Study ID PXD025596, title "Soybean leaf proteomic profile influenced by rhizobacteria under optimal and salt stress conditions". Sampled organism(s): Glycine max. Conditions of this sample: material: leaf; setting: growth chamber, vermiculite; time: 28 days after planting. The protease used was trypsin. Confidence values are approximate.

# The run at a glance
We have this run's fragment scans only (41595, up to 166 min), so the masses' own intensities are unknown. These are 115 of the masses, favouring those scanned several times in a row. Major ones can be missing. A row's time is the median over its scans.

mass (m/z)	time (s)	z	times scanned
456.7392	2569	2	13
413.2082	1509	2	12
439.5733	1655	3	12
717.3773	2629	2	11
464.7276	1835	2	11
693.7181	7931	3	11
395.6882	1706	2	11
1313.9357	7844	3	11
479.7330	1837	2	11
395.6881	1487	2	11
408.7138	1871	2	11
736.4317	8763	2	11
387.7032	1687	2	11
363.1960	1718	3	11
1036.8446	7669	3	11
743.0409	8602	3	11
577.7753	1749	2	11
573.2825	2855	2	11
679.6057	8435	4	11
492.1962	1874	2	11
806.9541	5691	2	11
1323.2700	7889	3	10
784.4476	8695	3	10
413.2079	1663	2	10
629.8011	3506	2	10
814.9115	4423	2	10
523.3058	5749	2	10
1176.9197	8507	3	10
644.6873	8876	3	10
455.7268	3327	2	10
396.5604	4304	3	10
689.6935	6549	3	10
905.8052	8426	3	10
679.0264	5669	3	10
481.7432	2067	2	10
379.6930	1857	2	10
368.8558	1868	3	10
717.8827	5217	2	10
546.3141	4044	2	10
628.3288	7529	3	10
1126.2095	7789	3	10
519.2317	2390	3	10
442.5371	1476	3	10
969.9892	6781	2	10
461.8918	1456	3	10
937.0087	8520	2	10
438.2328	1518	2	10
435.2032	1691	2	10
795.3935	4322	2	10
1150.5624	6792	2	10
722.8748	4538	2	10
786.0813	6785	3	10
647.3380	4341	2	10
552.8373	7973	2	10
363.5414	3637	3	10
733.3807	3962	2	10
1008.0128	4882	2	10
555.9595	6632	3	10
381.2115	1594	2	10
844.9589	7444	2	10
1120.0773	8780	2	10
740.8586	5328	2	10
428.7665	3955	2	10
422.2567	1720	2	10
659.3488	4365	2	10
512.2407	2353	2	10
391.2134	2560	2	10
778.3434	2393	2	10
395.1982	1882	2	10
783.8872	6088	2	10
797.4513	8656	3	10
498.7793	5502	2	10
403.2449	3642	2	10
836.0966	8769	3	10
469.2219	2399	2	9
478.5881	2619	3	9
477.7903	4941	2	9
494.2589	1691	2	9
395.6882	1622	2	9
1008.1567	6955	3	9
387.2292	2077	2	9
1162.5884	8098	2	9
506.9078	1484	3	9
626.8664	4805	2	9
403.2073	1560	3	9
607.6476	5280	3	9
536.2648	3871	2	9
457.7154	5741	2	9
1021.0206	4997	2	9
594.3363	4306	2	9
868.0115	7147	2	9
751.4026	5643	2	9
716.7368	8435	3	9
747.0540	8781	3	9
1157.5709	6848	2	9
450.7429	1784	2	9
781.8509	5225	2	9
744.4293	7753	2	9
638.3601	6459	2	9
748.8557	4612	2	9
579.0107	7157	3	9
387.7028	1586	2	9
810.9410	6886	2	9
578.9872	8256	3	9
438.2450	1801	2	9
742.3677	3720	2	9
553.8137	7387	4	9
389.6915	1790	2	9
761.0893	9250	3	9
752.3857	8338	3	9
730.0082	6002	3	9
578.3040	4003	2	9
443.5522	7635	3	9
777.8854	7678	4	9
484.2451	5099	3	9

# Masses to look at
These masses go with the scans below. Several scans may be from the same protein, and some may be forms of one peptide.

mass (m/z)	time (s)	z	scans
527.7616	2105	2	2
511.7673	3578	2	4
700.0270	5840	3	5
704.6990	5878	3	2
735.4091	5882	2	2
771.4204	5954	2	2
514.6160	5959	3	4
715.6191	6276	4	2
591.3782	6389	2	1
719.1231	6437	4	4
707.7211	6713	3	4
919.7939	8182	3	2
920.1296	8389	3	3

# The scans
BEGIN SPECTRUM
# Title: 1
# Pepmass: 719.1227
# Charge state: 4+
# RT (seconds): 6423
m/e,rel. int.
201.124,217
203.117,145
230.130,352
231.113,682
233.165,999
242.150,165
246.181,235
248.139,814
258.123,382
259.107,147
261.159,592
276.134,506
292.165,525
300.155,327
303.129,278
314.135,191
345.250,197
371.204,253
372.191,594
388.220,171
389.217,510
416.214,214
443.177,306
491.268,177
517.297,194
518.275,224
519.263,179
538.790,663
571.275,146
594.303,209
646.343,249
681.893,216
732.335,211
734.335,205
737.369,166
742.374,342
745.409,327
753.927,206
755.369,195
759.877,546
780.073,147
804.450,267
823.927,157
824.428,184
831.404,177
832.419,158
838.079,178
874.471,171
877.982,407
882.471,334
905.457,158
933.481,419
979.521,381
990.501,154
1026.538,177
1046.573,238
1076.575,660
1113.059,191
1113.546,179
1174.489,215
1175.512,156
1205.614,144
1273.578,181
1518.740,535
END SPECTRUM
Labelled peaks:
246.181 y2
345.250 y3
517.297 y5
646.343 y6
745.409 y7
882.471 y8
979.521 y9
1076.575 y10
538.790 y10^2+
1205.614 y11
1518.740 y14
759.877 y14^2+
823.927 y15^2+
905.457 y16^2+
990.501 y18^2+
1113.059 y21^2+
742.374 y21^3+
780.073 y22^3+
276.134 b2
389.217 b3
594.303 y11-H2O^2+
258.123 b2-H2O
259.107 b2-NH3
371.204 b3-H2O
372.191 b3-NH3
518.275 b4-H2O
519.263 b4-NH3
933.481 b9-H2O
1046.573 b10-H2O
248.139 a2
201.124 int(IS)
233.165 int(FL-CO)
242.150 int(AGI)
261.159 int(FL)
292.165 int(YK)
303.129 int(SSAG)
314.135 int(PTD)
443.177 int(PTDE)
824.428 y15^2+ M+1
Sequence: QFLFISSAGIYKPTDEPPHVEGDVVK [very strong, 99%]
From: NAD-dependent epimerase/dehydratase domain-containing protein (LOC100816596, I1L838)

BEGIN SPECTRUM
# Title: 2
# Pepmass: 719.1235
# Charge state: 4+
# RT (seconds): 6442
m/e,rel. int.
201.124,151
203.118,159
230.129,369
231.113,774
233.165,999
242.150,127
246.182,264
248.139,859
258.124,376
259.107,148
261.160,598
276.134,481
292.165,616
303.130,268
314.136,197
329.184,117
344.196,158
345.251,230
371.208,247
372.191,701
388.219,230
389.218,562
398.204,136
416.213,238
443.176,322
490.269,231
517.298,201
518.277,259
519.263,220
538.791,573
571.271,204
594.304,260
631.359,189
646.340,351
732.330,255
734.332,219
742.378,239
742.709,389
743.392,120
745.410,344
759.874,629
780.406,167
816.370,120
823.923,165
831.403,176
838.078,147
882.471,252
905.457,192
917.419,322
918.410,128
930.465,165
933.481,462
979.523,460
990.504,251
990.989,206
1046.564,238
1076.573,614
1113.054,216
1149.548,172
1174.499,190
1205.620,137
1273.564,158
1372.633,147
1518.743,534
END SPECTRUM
Same precursor as scan 1 and at about the same time. Shared peaks include that scan's y11, y14, y14^2+, y15^2+, y16^2+, y18^2+, y21^2+ and y21^3+.
Labelled peaks:
246.182 y2
345.251 y3
517.298 y5
646.340 y6
745.410 y7
882.471 y8
979.523 y9
490.269 y9^2+
1076.573 y10
538.791 y10^2+
1205.620 y11
1518.743 y14
759.874 y14^2+
823.923 y15^2+
905.457 y16^2+
990.504 y18^2+
1113.054 y21^2+
742.378 y21^3+
276.134 b2
389.218 b3
743.392 b20^3+
594.304 y11-H2O^2+
258.124 b2-H2O
259.107 b2-NH3
371.208 b3-H2O
372.191 b3-NH3
518.277 b4-H2O
519.263 b4-NH3
631.359 b5-H2O
933.481 b9-H2O
1046.564 b10-H2O
248.139 a2
201.124 int(IS)
233.165 int(FL-CO)
242.150 int(AGI)
261.160 int(FL)
292.165 int(YK)
303.130 int(SSAG)
314.136 int(PTD)
329.184 int(SAGI)
443.176 int(PTDE)
742.709 y21^3+ M+1
Sequence: QFLFISSAGIYKPTDEPPHVEGDVVK [very strong, 99%]
From: NAD-dependent epimerase/dehydratase domain-containing protein (LOC100816596, I1L838)

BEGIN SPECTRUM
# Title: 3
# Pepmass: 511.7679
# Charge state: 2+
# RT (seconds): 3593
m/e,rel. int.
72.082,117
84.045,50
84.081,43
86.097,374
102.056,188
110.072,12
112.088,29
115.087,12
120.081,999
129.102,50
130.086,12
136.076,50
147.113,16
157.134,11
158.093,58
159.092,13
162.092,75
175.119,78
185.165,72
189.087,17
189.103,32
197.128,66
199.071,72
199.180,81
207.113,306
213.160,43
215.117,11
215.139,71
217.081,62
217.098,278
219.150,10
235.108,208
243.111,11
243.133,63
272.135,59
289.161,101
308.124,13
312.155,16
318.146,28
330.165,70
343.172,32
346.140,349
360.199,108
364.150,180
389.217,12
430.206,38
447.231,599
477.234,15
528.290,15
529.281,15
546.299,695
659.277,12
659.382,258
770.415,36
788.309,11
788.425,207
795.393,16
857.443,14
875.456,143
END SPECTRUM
Labelled peaks:
175.119 y1
289.161 y3
360.199 y4
447.231 y5
546.299 y6
659.382 y7
788.425 y8
875.456 y9
235.108 b2
364.150 b3
477.234 b4
158.093 y1-NH3
215.117 y2-NH3
272.135 y3-NH3
343.172 y4-NH3
430.206 y5-NH3
528.290 y6-H2O
770.415 y8-H2O
857.443 y9-H2O
217.098 b2-H2O
346.140 b3-H2O
207.113 a2
185.165 int(IV-CO)
189.087 int(SE-CO)
199.071 int(SE-H2O)
213.160 int(IV)
215.139 int(EI-CO)
217.081 int(SE)
243.133 int(EI)
312.155 int(SEI-H2O)
330.165 int(SEI)
72.082 immonium V
84.045 immonium E-H2O
86.097 immonium L/I
102.056 immonium E
112.088 immonium R-NH3
120.081 immonium F
Sequence: FSEIVSAGGR [very strong, 99%]
From: NAD-dependent epimerase/dehydratase domain-containing protein (LOC100816596, I1L838)

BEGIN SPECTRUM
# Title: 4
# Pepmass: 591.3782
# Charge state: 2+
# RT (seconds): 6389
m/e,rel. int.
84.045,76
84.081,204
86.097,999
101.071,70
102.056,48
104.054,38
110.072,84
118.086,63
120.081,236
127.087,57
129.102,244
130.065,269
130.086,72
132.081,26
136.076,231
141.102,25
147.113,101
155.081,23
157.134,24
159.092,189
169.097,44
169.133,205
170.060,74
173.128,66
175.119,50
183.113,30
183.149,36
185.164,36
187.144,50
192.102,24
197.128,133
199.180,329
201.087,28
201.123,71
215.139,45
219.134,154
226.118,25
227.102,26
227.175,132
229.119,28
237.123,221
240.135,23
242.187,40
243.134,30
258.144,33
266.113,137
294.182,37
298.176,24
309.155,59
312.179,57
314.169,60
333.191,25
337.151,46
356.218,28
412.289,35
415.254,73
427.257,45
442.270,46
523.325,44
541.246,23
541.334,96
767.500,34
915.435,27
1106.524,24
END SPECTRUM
Labelled peaks:
118.086 y1
219.134 y2
415.254 y4
227.175 b2
356.218 b3
427.257 b4
767.500 b7
201.123 y2-H2O
199.180 a2
298.176 int(PVT)
314.169 int(LEA)
412.289 int(ALKV)
442.270 int(EALK)
84.045 immonium E-H2O
84.081 immonium K-NH3
86.097 immonium L/I
102.056 immonium E
Sequence: ILEALKVPVTV [very strong, 99%]
From: a variant or close relative of NAD-dependent epimerase/dehydratase domain-containing protein (LOC100816596, I1L838)

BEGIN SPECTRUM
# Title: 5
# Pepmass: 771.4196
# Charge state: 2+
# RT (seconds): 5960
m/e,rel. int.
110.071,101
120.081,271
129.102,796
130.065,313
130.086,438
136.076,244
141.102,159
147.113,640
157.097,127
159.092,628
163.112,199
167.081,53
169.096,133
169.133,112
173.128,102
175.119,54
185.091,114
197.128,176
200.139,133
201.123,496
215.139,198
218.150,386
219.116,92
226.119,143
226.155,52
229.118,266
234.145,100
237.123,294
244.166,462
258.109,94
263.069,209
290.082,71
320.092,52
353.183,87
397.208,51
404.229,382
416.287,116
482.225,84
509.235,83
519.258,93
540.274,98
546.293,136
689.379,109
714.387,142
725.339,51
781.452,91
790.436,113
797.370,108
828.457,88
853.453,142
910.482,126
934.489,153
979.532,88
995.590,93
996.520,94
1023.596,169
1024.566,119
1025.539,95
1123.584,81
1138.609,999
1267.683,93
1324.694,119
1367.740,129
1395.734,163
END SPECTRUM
Labelled peaks:
147.113 y1
218.150 y2
404.229 y3
519.258 y4
828.457 y7
229.118 b2
714.387 b6
910.482 b8
1023.596 b9
1138.609 b10
1324.694 b11
1395.734 b12
129.102 y1-H2O
130.086 y1-NH3
200.139 y2-H2O
540.274 b5-H2O
397.208 b7-H2O^2+
201.123 a2
995.590 a9
1367.740 a12
169.133 int(PV-CO)
197.128 int(PV)
159.092 immonium W
Sequence: DLETVRPVIDWAK [very strong, 98%]
From: a variant or close relative of NAD-dependent epimerase/dehydratase domain-containing protein (LOC100816596, I1L838)

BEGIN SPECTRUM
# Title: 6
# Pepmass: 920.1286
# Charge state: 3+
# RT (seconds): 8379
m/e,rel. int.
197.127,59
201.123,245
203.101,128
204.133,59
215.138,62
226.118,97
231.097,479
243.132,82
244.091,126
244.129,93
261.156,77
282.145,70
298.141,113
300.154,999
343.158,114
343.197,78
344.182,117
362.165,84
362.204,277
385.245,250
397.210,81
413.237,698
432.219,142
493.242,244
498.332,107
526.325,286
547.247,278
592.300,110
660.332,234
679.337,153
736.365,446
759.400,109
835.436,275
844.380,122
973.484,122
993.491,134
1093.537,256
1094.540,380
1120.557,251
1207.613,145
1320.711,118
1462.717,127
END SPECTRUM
Labelled peaks:
204.133 y2
432.219 y4
547.247 y5
660.332 y6
759.400 y7
973.484 y9
1120.557 y10
1462.717 y14
201.123 b2
993.491 b10-H2O
226.118 int(VGS-H2O)
244.091 int(GGE)
244.129 int(VGS)
282.145 int(AEV-H2O)
298.141 int(PAE)
300.154 int(AEV)
343.158 int(LDN)
343.197 int(VGSV)
397.210 int(PAEV)
Sequence: TVWGNPAEVGSVVGGEVFDVVLDNNGK [strong, 90%]
From: NAD-dependent epimerase/dehydratase domain-containing protein (LOC100816596, I1L838) (or a close relative)

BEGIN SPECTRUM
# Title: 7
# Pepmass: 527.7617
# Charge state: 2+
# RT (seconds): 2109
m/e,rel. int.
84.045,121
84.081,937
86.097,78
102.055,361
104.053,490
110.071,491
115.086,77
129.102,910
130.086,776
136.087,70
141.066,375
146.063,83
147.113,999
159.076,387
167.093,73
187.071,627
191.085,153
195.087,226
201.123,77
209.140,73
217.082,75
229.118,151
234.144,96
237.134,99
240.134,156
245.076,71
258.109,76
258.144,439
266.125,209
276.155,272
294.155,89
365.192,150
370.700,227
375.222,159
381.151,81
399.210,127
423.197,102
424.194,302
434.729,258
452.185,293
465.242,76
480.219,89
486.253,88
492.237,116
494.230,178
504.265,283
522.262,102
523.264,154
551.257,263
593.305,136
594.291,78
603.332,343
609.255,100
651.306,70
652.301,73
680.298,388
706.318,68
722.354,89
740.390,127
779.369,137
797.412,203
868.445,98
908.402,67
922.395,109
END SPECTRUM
Labelled peaks:
147.113 y1
276.155 y2
375.222 y3
504.265 y4
603.332 y5
740.390 y6
370.700 y6^2+
797.412 y7
399.210 y7^2+
868.445 y8
434.729 y8^2+
492.237 y9^2+
187.071 b2
258.109 b3
452.185 b5
551.257 b6
680.298 b7
779.369 b8
908.402 b9
129.102 y1-H2O
130.086 y1-NH3
258.144 y2-H2O
486.253 y4-H2O
159.076 a2
424.194 a5
523.264 a6
652.301 a7
167.093 int(GH-CO)
195.087 int(GH)
201.123 int(VE-CO)
209.140 int(HV-CO)
229.118 int(VE)
237.134 int(HV)
266.125 int(AGH)
294.155 int(GHV)
365.192 int(AGHV)
381.151 int(DAGH)
423.197 int(GHVE)
465.242 int(HVEV)
84.045 immonium E-H2O
84.081 immonium K-NH3
102.055 immonium E
110.071 immonium H
Sequence: ADAGHVEVEK [very strong, 99%]
From: NAD-dependent epimerase/dehydratase domain-containing protein (LOC100816596, I1L838)

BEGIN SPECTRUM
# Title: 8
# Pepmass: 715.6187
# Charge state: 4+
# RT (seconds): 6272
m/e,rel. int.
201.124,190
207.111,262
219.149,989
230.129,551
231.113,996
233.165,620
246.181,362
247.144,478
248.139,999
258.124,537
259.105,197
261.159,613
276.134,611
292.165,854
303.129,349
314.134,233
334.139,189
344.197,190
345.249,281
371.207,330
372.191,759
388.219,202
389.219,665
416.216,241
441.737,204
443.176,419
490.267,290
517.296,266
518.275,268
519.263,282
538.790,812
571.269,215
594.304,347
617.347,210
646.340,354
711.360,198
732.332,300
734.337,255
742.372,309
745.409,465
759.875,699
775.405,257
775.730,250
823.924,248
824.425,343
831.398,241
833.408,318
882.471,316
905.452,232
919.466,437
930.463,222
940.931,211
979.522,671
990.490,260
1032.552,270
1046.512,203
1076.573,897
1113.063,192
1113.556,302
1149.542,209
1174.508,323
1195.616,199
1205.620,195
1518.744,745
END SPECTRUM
Labelled peaks:
246.181 y2
345.249 y3
517.296 y5
646.340 y6
745.409 y7
882.471 y8
441.737 y8^2+
979.522 y9
490.267 y9^2+
1076.573 y10
538.790 y10^2+
1205.620 y11
1518.744 y14
759.875 y14^2+
823.924 y15^2+
905.452 y16^2+
1113.063 y21^2+
742.372 y21^3+
775.405 y22^3+
824.425 y23^3+
276.134 b2
389.219 b3
594.304 y11-H2O^2+
258.124 b2-H2O
259.105 b2-NH3
371.207 b3-H2O
372.191 b3-NH3
518.275 b4-H2O
519.263 b4-NH3
617.347 b5-H2O
919.466 b9-H2O
1032.552 b10-H2O
1195.616 b11-H2O
248.139 a2
219.149 int(FV-CO)
233.165 int(FL-CO)
247.144 int(FV)
261.159 int(FL)
292.165 int(YK)
303.129 int(SSAG)
314.134 int(PTD)
443.176 int(PTDE)
1113.556 y21^2+ M+1
Sequence: QFLFVSSAGIYKPTDEPPHVEGDVVK [very strong, 99%]
From: a variant or close relative of NAD-dependent epimerase/dehydratase domain-containing protein (LOC100816596, I1L838)

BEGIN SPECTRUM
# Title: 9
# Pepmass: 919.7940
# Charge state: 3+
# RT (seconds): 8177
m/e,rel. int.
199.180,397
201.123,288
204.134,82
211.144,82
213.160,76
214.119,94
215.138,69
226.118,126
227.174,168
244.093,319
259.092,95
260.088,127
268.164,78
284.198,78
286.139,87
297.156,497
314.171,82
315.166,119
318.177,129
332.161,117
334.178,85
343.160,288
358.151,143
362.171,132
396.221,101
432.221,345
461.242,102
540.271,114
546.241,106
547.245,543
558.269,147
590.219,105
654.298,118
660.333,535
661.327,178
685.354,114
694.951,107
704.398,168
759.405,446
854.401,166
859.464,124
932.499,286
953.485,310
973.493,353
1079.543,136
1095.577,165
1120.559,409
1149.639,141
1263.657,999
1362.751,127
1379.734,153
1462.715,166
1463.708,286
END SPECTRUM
Labelled peaks:
204.134 y2
318.177 y3
432.221 y4
547.245 y5
660.333 y6
759.405 y7
973.493 y9
1120.559 y10
1462.715 y14
201.123 b2
558.269 b5
854.401 b8
953.485 b9
1079.543 b11-H2O
214.119 int(VGG)
244.093 int(GGE)
286.139 int(GEV)
297.156 int(PAQ)
314.171 int(DVV)
343.160 int(LDN)
358.151 int(WGN)
362.171 int(VFD)
396.221 int(PAQV)
461.242 int(VFDV)
1463.708 y14 M+1
Sequence: TVWGNPAQVGSVVGGEVFDVVLDNNGK [strong, 90%]
From: NAD-dependent epimerase/dehydratase domain-containing protein (LOC100816596, I1L838)

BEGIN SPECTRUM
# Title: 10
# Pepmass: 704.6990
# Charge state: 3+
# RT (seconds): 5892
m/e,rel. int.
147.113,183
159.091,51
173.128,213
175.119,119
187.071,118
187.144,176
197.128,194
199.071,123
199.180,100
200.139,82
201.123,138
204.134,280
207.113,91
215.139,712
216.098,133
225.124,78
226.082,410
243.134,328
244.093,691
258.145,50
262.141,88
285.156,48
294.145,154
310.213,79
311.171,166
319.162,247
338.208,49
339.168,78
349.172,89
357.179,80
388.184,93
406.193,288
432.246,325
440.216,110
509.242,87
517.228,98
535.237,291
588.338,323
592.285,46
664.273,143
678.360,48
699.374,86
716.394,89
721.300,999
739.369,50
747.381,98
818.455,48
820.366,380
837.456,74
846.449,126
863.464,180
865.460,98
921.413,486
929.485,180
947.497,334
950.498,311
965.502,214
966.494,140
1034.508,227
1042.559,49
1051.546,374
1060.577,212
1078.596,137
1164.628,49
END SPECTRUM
Labelled peaks:
147.113 y1
262.141 y2
349.172 y3
406.193 y4
535.237 y5
664.273 y6
721.300 y7
820.366 y8
921.413 y9
1034.508 y10
243.134 b2
678.360 b7
965.502 b10
1078.596 b11
388.184 y4-H2O
517.228 y5-H2O
509.242 y10-NH3^2+
225.124 b2-H2O
338.208 b3-H2O
747.381 b8-H2O
846.449 b9-H2O
947.497 b10-H2O
1060.577 b11-H2O
215.139 a2
173.128 int(VT-CO)
187.071 int(GE)
201.123 int(VT)
258.145 int(TVG)
Sequence: ELLGAGHSVTILTVGEEGSDK [very strong, 99%]
From: a variant or close relative of NAD-dependent epimerase/dehydratase domain-containing protein (LOC100816596, I1L838)

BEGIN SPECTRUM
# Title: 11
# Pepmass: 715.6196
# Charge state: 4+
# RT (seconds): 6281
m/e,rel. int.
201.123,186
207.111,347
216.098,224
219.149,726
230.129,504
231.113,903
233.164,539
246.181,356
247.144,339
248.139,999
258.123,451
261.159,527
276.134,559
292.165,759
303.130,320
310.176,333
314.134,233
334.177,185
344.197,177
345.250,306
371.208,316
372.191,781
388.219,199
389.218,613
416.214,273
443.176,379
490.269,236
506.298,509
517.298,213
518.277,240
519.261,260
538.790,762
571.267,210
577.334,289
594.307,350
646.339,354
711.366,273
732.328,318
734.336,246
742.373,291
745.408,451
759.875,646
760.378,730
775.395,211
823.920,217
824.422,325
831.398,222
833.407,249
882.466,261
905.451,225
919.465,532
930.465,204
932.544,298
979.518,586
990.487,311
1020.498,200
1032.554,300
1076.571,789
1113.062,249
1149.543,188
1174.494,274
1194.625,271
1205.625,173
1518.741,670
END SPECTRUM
Same precursor as scan 8 and at about the same time. Shared peaks include that scan's y14, y14^2+, y15^2+, y16^2+, y21^2+, y21^3+, y22^3+ and y23^3+.
Labelled peaks:
246.181 y2
345.250 y3
517.298 y5
646.339 y6
745.408 y7
882.466 y8
979.518 y9
1076.571 y10
538.790 y10^2+
1205.625 y11
1518.741 y14
759.875 y14^2+
823.920 y15^2+
905.451 y16^2+
1113.062 y21^2+
742.373 y21^3+
775.395 y22^3+
824.422 y23^3+
276.134 b2
389.218 b3
594.307 y11-H2O^2+
258.123 b2-H2O
371.208 b3-H2O
372.191 b3-NH3
518.277 b4-H2O
519.261 b4-NH3
919.465 b9-H2O
1032.554 b10-H2O
248.139 a2
711.366 prec-NH3^4+
216.098 int(SAG)
219.149 int(FV-CO)
233.164 int(FL-CO)
247.144 int(FV)
261.159 int(FL)
292.165 int(YK)
303.130 int(SSAG)
314.134 int(PTD)
334.177 int(FVS)
443.176 int(PTDE)
490.269 int(YKPT)
760.378 y14^2+ M+1
Sequence: QFLFVSSAGIYKPTDEPPHVEGDVVK [very strong, 99%]
From: a variant or close relative of NAD-dependent epimerase/dehydratase domain-containing protein (LOC100816596, I1L838)

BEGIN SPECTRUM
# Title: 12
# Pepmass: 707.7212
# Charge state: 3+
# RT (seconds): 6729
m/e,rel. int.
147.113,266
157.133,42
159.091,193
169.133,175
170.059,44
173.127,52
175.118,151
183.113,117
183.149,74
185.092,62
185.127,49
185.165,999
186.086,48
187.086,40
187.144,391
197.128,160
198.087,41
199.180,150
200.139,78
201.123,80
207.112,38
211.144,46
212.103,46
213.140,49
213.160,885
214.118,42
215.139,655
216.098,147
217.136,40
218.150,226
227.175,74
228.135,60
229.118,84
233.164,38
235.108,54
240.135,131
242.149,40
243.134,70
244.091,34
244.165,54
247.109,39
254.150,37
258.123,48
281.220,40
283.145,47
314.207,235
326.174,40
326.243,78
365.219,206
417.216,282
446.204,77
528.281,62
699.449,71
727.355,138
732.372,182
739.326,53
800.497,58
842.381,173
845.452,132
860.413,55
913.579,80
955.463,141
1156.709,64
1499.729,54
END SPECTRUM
Labelled peaks:
147.113 y1
218.150 y2
365.219 y3
183.113 y3^2+
528.281 y4
732.372 y6
845.452 y7
213.160 b2
326.243 b3
200.139 y2-H2O
201.123 y2-NH3
185.165 a2
Sequence: VLIVNTNSGGHAIIGFYFAK [strong, 90%]
From: NAD-dependent epimerase/dehydratase domain-containing protein (LOC100816596, I1L838)

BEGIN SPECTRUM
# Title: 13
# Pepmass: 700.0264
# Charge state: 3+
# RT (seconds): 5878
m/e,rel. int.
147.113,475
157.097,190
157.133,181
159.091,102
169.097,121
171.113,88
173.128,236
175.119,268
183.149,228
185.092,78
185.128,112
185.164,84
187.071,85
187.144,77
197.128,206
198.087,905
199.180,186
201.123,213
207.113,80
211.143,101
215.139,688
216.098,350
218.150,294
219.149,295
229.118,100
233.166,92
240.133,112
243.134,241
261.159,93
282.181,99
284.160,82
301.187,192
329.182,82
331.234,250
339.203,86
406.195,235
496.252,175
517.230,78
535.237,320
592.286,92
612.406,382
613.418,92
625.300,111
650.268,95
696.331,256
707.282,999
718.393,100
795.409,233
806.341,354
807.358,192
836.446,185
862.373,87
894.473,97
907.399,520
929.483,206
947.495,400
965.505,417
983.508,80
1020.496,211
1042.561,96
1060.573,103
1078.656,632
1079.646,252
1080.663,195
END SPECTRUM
Labelled peaks:
147.113 y1
406.195 y4
535.237 y5
650.268 y6
707.282 y7
806.341 y8
907.399 y9
1020.496 y10
243.134 b2
965.505 b10
517.230 y5-H2O
947.495 b10-H2O
1060.573 b11-H2O
215.139 a2
Sequence: ELLGAGHSVTILTVGDEGSDK [very strong, 99%]
From: NAD-dependent epimerase/dehydratase domain-containing protein (LOC100816596, I1L838)
Looks chimeric with: EHAPVALGASGAAAVVAESYAR (3+), giving y1 175.119, y4 496.252, y6 696.331, b7 718.393, y8 894.473

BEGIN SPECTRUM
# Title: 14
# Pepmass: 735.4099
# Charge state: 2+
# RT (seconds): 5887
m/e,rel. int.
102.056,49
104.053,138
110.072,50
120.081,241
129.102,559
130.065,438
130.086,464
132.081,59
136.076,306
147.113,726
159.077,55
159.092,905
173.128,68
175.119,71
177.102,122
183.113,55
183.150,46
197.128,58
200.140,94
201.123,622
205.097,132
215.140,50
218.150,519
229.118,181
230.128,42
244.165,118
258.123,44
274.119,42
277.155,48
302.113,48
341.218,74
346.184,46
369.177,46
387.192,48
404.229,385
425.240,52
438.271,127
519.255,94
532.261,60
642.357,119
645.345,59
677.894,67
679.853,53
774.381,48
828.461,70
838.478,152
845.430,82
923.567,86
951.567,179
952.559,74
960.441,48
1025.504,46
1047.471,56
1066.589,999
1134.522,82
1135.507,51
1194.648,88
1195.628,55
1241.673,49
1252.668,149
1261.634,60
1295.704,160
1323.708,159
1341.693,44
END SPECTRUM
Labelled peaks:
147.113 y1
218.150 y2
404.229 y3
519.255 y4
828.461 y7
677.894 y12^2+
229.118 b2
387.192 b4
642.357 b6
838.478 b8
951.567 b9
1066.589 b10
1252.668 b11
1323.708 b12
129.102 y1-H2O
130.086 y1-NH3
200.140 y2-H2O
369.177 b4-H2O
201.123 a2
923.567 a9
1295.704 a12
159.077 int(GT)
197.128 int(PV)
230.128 int(WA-CO)
258.123 int(WA)
274.119 int(DW-CO)
302.113 int(DW)
425.240 int(PVID)
159.092 immonium W
Sequence: DLGTVRPVIDWAK [very strong, 99%]
From: NAD-dependent epimerase/dehydratase domain-containing protein (LOC100816596, I1L838)

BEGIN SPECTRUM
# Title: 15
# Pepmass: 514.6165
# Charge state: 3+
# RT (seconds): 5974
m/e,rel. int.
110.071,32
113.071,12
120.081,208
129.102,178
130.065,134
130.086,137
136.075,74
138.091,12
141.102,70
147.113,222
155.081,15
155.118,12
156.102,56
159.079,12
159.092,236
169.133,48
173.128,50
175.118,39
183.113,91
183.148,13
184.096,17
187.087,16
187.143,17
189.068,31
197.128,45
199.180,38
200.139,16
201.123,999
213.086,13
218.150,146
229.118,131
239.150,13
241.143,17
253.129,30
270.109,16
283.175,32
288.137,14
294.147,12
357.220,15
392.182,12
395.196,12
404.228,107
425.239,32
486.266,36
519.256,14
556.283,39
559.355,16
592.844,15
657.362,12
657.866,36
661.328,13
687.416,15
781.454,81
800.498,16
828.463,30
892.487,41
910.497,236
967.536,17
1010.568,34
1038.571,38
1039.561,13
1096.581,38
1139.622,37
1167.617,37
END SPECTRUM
The same neutral mass as scan 5, in a different charge state and at about the same time. Shared peaks include that scan's b2, b8, y1, y2, y3, y4 and y7.
Labelled peaks:
147.113 y1
218.150 y2
404.228 y3
519.256 y4
828.463 y7
592.844 y10^2+
657.362 y11^2+
229.118 b2
910.497 b8
129.102 y1-H2O
130.086 y1-NH3
200.139 y2-H2O
967.536 y8-NH3
892.487 b8-H2O
201.123 a2
169.133 int(PV-CO)
197.128 int(PV)
425.239 int(PVID)
486.266 int(ETVR)
159.092 immonium W
Sequence: DLETVRPVIDWAK [very strong, 99%]
From: a variant or close relative of NAD-dependent epimerase/dehydratase domain-containing protein (LOC100816596, I1L838)

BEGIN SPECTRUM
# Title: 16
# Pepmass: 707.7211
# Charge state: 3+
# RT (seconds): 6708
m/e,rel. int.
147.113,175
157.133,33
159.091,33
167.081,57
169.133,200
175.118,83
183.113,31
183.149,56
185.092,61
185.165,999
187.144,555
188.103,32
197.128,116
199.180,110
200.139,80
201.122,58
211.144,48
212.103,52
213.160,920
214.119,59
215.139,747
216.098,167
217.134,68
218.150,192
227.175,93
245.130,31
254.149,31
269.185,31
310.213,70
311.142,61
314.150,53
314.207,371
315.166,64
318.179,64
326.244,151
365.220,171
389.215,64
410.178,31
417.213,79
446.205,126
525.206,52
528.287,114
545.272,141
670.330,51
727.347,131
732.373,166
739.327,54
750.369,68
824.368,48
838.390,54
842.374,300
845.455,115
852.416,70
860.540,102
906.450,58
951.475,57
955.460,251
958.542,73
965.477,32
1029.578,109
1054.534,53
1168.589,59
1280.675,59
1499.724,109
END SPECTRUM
Same precursor as scan 12 and at about the same time. The peaks in common include that scan's b3, y1, y2, y3, y3^2+, y4, y6 and y7.
Labelled peaks:
147.113 y1
218.150 y2
365.220 y3
183.113 y3^2+
528.287 y4
732.373 y6
845.455 y7
958.542 y8
1029.578 y9
1280.675 y12
213.160 b2
326.244 b3
200.139 y2-H2O
201.122 y2-NH3
185.165 a2
315.166 int(VNT)
318.179 int(IGF)
Sequence: VLIVNTNSGGHAIIGFYFAK [very strong, 99%]
From: NAD-dependent epimerase/dehydratase domain-containing protein (LOC100816596, I1L838)

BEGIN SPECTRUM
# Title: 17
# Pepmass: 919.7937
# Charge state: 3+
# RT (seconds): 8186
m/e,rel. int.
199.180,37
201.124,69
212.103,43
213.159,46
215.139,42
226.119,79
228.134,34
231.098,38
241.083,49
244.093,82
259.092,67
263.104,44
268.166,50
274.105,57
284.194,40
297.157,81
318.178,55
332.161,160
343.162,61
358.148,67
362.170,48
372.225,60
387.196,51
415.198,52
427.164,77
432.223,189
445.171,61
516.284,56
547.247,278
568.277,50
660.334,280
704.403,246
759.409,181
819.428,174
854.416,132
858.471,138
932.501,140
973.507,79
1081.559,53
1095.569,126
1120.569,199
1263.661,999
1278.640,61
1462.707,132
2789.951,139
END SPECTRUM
Same precursor as scan 9 and at about the same time. Recurring here: scan 9's y3, y4, y5, y6, y7, y9, y10 and y14.
Labelled peaks:
318.178 y3
432.223 y4
547.247 y5
660.334 y6
759.409 y7
858.471 y8
973.507 y9
1120.569 y10
1462.707 y14
201.124 b2
387.196 b3
854.416 b8
415.198 y4-NH3
1278.640 b13-NH3
244.093 int(GGE)
297.157 int(PAQ)
343.162 int(LDN)
362.170 int(VFD)
Sequence: TVWGNPAQVGSVVGGEVFDVVLDNNGK [strong, 90%]
From: NAD-dependent epimerase/dehydratase domain-containing protein (LOC100816596, I1L838)
Looks chimeric with: EEWYSDTVTAVLVPAYIDSTEIVR (3+), giving b2 259.092, b3 445.171, y7 819.428, y9 1095.569, y11 1263.661

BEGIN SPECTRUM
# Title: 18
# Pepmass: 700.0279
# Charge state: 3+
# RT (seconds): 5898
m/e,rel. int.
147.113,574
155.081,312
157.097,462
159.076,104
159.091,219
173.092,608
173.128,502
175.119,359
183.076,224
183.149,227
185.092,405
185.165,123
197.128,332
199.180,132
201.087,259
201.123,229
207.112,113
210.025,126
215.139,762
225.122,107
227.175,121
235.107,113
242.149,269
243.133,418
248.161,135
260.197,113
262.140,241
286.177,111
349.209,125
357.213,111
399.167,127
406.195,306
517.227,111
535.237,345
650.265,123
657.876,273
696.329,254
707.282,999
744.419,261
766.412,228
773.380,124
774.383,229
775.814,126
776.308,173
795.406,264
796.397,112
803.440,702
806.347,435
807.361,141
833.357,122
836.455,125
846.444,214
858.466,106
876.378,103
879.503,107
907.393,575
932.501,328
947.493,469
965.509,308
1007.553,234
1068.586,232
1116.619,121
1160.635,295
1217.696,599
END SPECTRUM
Same precursor as scan 13 and at about the same time. Recurring here: that scan's b10, y1, y4, y5, y6, y7, y8 and y9.
Labelled peaks:
147.113 y1
262.140 y2
406.195 y4
535.237 y5
650.265 y6
707.282 y7
806.347 y8
907.393 y9
243.133 b2
965.509 b10
517.227 y5-H2O
225.122 b2-H2O
846.444 b9-H2O
947.493 b10-H2O
215.139 a2
242.149 int(LGA)
Sequence: ELLGAGHSVTILTVGDEGSDK [very strong, 99%]
From: NAD-dependent epimerase/dehydratase domain-containing protein (LOC100816596, I1L838)

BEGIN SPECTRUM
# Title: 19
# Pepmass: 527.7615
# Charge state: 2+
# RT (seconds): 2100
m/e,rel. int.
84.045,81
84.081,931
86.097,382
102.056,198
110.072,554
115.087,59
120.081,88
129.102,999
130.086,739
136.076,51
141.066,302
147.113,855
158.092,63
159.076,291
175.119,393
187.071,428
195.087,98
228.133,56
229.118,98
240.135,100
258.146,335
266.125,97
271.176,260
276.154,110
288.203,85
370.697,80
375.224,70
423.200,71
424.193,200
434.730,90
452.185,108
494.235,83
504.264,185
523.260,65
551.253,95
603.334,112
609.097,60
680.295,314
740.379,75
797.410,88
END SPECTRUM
The same precursor as scan 7 and at about the same time. Recurring here: that scan's y1, y2, y3, y4, y5, y6^2+, y7 and y8^2+.
Labelled peaks:
147.113 y1
276.154 y2
375.224 y3
504.264 y4
603.334 y5
370.697 y6^2+
797.410 y7
434.730 y8^2+
187.071 b2
452.185 b5
551.253 b6
680.295 b7
129.102 y1-H2O
130.086 y1-NH3
258.146 y2-H2O
159.076 a2
424.193 a5
523.260 a6
195.087 int(GH)
229.118 int(VE)
266.125 int(AGH)
423.200 int(GHVE)
84.045 immonium E-H2O
84.081 immonium K-NH3
102.056 immonium E
110.072 immonium H
Sequence: ADAGHVEVEK [very strong, 99%]
From: NAD-dependent epimerase/dehydratase domain-containing protein (LOC100816596, I1L838)

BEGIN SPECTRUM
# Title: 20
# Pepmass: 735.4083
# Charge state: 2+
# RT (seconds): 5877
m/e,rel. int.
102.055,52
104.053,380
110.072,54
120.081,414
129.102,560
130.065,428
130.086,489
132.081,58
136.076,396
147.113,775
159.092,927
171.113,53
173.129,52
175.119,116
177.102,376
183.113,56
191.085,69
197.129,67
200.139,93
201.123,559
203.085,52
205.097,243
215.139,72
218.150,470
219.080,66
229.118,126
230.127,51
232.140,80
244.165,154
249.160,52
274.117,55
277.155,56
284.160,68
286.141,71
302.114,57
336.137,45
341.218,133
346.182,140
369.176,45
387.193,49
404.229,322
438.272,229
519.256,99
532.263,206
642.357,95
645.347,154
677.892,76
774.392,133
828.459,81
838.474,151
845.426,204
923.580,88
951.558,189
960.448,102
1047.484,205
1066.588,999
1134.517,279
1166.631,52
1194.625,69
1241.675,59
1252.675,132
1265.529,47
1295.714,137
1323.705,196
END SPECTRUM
The same precursor as scan 14 and at about the same time. Shared peaks include scan 14's b11, b12, y1, y2, y3, y4, y7 and y12^2+.
Labelled peaks:
147.113 y1
218.150 y2
404.229 y3
519.256 y4
828.459 y7
677.892 y12^2+
229.118 b2
286.141 b3
387.193 b4
642.357 b6
838.474 b8
951.558 b9
1066.588 b10
1252.675 b11
1323.705 b12
129.102 y1-H2O
130.086 y1-NH3
200.139 y2-H2O
369.176 b4-H2O
201.123 a2
1295.714 a12
171.113 int(LG)
197.129 int(PV)
274.117 int(DW-CO)
302.114 int(DW)
159.092 immonium W
Sequence: DLGTVRPVIDWAK [very strong, 99%]
From: NAD-dependent epimerase/dehydratase domain-containing protein (LOC100816596, I1L838)

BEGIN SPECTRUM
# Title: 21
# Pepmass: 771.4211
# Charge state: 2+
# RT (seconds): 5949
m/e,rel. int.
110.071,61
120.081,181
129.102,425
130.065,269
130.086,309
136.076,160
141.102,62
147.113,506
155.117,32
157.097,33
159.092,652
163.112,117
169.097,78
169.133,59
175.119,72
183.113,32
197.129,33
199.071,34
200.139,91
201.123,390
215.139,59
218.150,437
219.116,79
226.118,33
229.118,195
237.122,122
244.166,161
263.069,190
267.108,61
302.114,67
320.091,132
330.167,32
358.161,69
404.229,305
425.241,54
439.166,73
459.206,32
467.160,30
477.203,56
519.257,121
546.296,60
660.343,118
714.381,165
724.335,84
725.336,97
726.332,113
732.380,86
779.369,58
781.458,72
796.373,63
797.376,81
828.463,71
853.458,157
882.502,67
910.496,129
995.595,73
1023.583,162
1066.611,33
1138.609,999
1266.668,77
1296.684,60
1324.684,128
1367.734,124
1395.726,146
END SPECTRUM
Same neutral mass as scan 15, in a different charge state and at about the same time. Shared peaks include that scan's b2, b8, y1, y2, y3, y4 and y7.
Labelled peaks:
147.113 y1
218.150 y2
404.229 y3
519.257 y4
828.463 y7
229.118 b2
358.161 b3
459.206 b4
714.381 b6
910.496 b8
1023.583 b9
1138.609 b10
1324.684 b11
1395.726 b12
129.102 y1-H2O
130.086 y1-NH3
200.139 y2-H2O
1066.611 y9-NH3
1296.684 y11-NH3
201.123 a2
330.167 a3
882.502 a8
1367.734 a12
169.133 int(PV-CO)
197.129 int(PV)
302.114 int(DW)
425.241 int(PVID)
159.092 immonium W
Sequence: DLETVRPVIDWAK [very strong, 99%]
From: a variant or close relative of NAD-dependent epimerase/dehydratase domain-containing protein (LOC100816596, I1L838)

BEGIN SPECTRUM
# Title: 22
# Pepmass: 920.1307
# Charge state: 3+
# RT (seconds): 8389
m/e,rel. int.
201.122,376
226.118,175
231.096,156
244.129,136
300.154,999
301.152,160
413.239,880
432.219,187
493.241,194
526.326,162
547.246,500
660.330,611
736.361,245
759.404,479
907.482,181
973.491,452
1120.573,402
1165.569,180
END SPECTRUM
Same precursor as scan 6 and at about the same time. Recurring here: scan 6's b2, y4, y5, y6, y7, y9 and y10.
Labelled peaks:
432.219 y4
547.246 y5
660.330 y6
759.404 y7
973.491 y9
1120.573 y10
201.122 b2
301.152 y3-NH3
226.118 int(VGS-H2O)
244.129 int(VGS)
300.154 int(AEV)
Sequence: TVWGNPAEVGSVVGGEVFDVVLDNNGK [strong, 85%]
From: NAD-dependent epimerase/dehydratase domain-containing protein (LOC100816596, I1L838) (or a close relative)

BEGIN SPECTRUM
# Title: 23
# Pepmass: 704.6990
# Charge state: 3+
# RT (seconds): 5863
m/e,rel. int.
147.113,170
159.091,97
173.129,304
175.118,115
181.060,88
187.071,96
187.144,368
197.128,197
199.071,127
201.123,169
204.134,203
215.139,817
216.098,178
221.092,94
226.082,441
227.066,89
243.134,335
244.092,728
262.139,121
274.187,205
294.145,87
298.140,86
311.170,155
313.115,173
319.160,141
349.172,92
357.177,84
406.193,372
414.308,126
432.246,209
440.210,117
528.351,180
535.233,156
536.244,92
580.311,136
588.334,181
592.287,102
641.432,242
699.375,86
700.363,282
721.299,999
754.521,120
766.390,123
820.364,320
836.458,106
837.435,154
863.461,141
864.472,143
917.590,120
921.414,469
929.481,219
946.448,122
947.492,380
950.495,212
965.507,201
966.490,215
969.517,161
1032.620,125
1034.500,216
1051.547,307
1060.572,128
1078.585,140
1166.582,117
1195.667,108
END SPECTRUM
The same precursor as scan 10 and at about the same time. Recurring here: scan 10's y2, y3, y4, y5, y7, y8, y9 and y10.
Labelled peaks:
147.113 y1
262.139 y2
349.172 y3
406.193 y4
535.233 y5
721.299 y7
820.364 y8
921.414 y9
1034.500 y10
243.134 b2
965.507 b10
1078.585 b11
947.492 b10-H2O
1060.572 b11-H2O
215.139 a2
Sequence: ELLGAGHSVTILTVGEEGSDK [very strong, 99%]
From: a variant or close relative of NAD-dependent epimerase/dehydratase domain-containing protein (LOC100816596, I1L838)

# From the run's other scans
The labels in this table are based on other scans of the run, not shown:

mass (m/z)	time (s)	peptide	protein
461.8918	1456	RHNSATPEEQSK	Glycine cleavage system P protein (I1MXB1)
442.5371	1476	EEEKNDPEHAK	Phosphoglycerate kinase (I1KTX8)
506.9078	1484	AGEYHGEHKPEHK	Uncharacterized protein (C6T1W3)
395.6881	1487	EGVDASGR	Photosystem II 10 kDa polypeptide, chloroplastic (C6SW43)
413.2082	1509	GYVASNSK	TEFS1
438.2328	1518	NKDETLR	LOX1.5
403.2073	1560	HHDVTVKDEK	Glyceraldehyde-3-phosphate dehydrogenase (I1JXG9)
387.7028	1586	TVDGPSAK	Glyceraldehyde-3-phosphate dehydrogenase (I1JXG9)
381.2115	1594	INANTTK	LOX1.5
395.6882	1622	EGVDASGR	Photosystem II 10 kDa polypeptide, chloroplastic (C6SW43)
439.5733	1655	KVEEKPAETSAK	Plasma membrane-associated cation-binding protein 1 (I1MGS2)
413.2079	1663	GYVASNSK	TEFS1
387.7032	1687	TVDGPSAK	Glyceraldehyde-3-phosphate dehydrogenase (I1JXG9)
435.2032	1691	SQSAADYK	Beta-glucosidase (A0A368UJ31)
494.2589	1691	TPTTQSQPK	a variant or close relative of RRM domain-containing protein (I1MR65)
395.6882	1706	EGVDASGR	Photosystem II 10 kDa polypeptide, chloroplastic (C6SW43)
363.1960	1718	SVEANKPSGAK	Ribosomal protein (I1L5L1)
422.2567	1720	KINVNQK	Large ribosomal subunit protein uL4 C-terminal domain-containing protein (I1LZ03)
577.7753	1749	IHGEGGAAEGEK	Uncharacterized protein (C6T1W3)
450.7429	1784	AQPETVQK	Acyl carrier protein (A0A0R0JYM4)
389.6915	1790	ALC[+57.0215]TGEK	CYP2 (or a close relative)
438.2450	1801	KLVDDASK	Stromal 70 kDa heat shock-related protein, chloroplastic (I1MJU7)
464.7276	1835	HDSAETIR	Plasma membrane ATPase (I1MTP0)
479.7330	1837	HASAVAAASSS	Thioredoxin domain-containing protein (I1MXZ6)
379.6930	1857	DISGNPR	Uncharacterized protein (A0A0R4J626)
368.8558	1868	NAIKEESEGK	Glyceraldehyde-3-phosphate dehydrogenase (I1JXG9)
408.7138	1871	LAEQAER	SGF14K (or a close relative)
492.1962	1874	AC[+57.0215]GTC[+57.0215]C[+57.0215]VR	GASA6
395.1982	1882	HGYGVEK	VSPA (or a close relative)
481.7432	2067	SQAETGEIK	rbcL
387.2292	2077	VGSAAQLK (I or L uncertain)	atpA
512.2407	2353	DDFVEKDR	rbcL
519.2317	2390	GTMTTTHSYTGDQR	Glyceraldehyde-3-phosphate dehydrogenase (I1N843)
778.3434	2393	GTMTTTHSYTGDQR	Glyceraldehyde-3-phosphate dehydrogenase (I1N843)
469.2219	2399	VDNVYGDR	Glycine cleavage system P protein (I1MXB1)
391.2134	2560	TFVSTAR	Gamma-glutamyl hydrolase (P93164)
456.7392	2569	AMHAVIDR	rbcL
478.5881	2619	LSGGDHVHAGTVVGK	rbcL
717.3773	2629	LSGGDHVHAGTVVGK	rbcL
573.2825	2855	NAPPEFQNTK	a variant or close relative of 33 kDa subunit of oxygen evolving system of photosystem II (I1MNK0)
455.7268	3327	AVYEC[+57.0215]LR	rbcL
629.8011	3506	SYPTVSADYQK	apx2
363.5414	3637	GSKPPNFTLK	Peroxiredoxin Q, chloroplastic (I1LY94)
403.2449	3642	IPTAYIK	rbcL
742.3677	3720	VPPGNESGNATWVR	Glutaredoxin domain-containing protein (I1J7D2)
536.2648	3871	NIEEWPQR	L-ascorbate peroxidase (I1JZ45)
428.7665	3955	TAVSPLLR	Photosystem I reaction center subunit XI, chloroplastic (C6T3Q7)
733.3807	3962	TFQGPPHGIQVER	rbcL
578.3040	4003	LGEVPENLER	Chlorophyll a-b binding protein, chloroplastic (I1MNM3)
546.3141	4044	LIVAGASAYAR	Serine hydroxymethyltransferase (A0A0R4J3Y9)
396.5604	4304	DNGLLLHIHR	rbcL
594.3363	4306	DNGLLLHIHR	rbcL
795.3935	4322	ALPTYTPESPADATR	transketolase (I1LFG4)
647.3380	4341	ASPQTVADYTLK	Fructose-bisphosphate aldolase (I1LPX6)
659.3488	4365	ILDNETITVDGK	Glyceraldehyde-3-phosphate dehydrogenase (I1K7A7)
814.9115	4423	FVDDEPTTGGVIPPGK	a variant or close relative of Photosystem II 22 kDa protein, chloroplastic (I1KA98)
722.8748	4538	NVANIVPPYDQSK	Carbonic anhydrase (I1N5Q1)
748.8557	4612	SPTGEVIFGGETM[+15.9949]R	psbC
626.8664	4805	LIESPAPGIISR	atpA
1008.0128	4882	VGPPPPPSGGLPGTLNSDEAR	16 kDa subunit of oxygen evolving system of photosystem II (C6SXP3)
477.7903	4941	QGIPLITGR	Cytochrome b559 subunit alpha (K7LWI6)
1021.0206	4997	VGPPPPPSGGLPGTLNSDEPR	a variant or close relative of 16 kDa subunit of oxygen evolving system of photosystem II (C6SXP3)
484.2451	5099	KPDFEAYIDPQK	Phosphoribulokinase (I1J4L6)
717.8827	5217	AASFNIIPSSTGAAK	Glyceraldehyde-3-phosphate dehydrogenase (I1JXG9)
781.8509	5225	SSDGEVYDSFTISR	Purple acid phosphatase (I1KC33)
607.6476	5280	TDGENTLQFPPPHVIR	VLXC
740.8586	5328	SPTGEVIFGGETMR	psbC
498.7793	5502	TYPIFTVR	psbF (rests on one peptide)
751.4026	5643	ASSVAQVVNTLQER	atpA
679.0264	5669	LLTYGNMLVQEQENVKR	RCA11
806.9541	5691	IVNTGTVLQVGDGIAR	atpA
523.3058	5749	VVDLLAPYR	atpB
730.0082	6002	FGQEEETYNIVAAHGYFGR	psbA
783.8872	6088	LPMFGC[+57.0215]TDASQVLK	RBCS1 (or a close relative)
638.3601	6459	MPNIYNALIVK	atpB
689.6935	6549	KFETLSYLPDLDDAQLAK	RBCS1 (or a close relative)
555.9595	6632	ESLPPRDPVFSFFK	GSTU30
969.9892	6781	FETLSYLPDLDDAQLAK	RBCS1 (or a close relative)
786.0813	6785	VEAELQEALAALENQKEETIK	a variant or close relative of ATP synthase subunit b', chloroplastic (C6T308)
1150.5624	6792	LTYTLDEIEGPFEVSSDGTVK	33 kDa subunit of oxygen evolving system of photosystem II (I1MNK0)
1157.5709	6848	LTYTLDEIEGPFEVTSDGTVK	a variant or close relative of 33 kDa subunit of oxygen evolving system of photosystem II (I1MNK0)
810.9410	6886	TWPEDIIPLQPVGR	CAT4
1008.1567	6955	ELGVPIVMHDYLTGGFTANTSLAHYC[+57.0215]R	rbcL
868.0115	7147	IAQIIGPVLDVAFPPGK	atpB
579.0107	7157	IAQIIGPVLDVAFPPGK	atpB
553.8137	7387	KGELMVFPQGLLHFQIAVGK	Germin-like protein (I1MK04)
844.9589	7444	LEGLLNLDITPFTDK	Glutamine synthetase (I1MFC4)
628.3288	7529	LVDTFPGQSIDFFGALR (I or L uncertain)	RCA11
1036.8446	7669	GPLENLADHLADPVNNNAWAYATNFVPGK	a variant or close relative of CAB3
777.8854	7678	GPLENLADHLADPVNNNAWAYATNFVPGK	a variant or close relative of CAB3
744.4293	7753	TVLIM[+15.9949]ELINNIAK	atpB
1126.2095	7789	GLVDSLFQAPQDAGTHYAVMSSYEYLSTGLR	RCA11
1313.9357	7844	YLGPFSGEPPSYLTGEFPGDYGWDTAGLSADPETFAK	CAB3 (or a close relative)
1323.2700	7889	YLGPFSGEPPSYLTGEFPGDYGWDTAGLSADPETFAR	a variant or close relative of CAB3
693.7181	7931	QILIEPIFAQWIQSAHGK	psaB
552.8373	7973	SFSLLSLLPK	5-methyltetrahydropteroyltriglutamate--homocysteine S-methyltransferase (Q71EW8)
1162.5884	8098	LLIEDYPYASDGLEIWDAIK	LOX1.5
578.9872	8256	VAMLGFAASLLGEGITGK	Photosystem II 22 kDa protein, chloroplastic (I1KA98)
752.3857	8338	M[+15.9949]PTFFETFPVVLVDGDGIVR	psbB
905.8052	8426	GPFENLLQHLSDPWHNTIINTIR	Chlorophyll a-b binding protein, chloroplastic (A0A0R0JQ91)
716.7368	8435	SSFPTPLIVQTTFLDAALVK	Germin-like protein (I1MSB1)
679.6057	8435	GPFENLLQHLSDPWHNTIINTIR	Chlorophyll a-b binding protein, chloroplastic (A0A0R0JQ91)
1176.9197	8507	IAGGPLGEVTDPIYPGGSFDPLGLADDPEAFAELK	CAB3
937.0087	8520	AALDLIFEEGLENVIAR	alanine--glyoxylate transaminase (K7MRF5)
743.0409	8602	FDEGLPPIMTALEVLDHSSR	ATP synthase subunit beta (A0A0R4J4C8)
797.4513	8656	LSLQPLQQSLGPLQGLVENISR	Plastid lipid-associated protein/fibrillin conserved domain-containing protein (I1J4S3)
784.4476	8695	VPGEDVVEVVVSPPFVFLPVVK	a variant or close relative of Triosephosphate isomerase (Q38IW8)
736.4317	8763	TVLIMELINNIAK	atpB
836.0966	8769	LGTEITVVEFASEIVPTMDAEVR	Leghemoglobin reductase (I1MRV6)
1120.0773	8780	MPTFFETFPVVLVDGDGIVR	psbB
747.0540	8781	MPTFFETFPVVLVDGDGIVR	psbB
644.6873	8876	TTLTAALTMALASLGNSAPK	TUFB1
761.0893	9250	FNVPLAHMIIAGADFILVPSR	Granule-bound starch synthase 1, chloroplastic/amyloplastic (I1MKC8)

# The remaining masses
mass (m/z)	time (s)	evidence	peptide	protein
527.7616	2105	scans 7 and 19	ADAGHVEVEK	NAD-dependent epimerase/dehydratase domain-containing protein (I1L838)
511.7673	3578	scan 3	FSEIVSAGGR	NAD-dependent epimerase/dehydratase domain-containing protein (I1L838)
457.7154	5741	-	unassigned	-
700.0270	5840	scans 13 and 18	ELLGAGHSVTILTVGDEGSDK	NAD-dependent epimerase/dehydratase domain-containing protein (I1L838)
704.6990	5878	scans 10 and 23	ELLGAGHSVTILTVGEEGSDK	a variant or close relative of NAD-dependent epimerase/dehydratase domain-containing protein (I1L838)
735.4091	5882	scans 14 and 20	DLGTVRPVIDWAK	NAD-dependent epimerase/dehydratase domain-containing protein (I1L838)
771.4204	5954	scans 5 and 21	DLETVRPVIDWAK	a variant or close relative of NAD-dependent epimerase/dehydratase domain-containing protein (I1L838)
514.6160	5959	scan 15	DLETVRPVIDWAK	a variant or close relative of NAD-dependent epimerase/dehydratase domain-containing protein (I1L838)
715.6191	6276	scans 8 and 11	QFLFVSSAGIYKPTDEPPHVEGDVVK	a variant or close relative of NAD-dependent epimerase/dehydratase domain-containing protein (I1L838)
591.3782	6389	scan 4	ILEALKVPVTV	a variant or close relative of NAD-dependent epimerase/dehydratase domain-containing protein (I1L838)
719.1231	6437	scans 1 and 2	QFLFISSAGIYKPTDEPPHVEGDVVK	NAD-dependent epimerase/dehydratase domain-containing protein (I1L838)
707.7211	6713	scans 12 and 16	VLIVNTNSGGHAIIGFYFAK	NAD-dependent epimerase/dehydratase domain-containing protein (I1L838)
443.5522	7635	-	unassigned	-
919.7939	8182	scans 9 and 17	TVWGNPAQVGSVVGGEVFDVVLDNNGK	NAD-dependent epimerase/dehydratase domain-containing protein (I1L838)
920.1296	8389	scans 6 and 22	TVWGNPAEVGSVVGGEVFDVVLDNNGK	NAD-dependent epimerase/dehydratase domain-containing protein (I1L838) (or a close relative)

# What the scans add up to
- Scans 1, 2, 3, 4, 5, 6, 7, 8, 9, 10, 11, 12, 13, 14, 15, 16, 17, 18, 19, 20, 21, 22 and 23: 12 peptides of NAD-dependent epimerase/dehydratase domain-containing protein (LOC100816596, I1L838) or of its close relatives.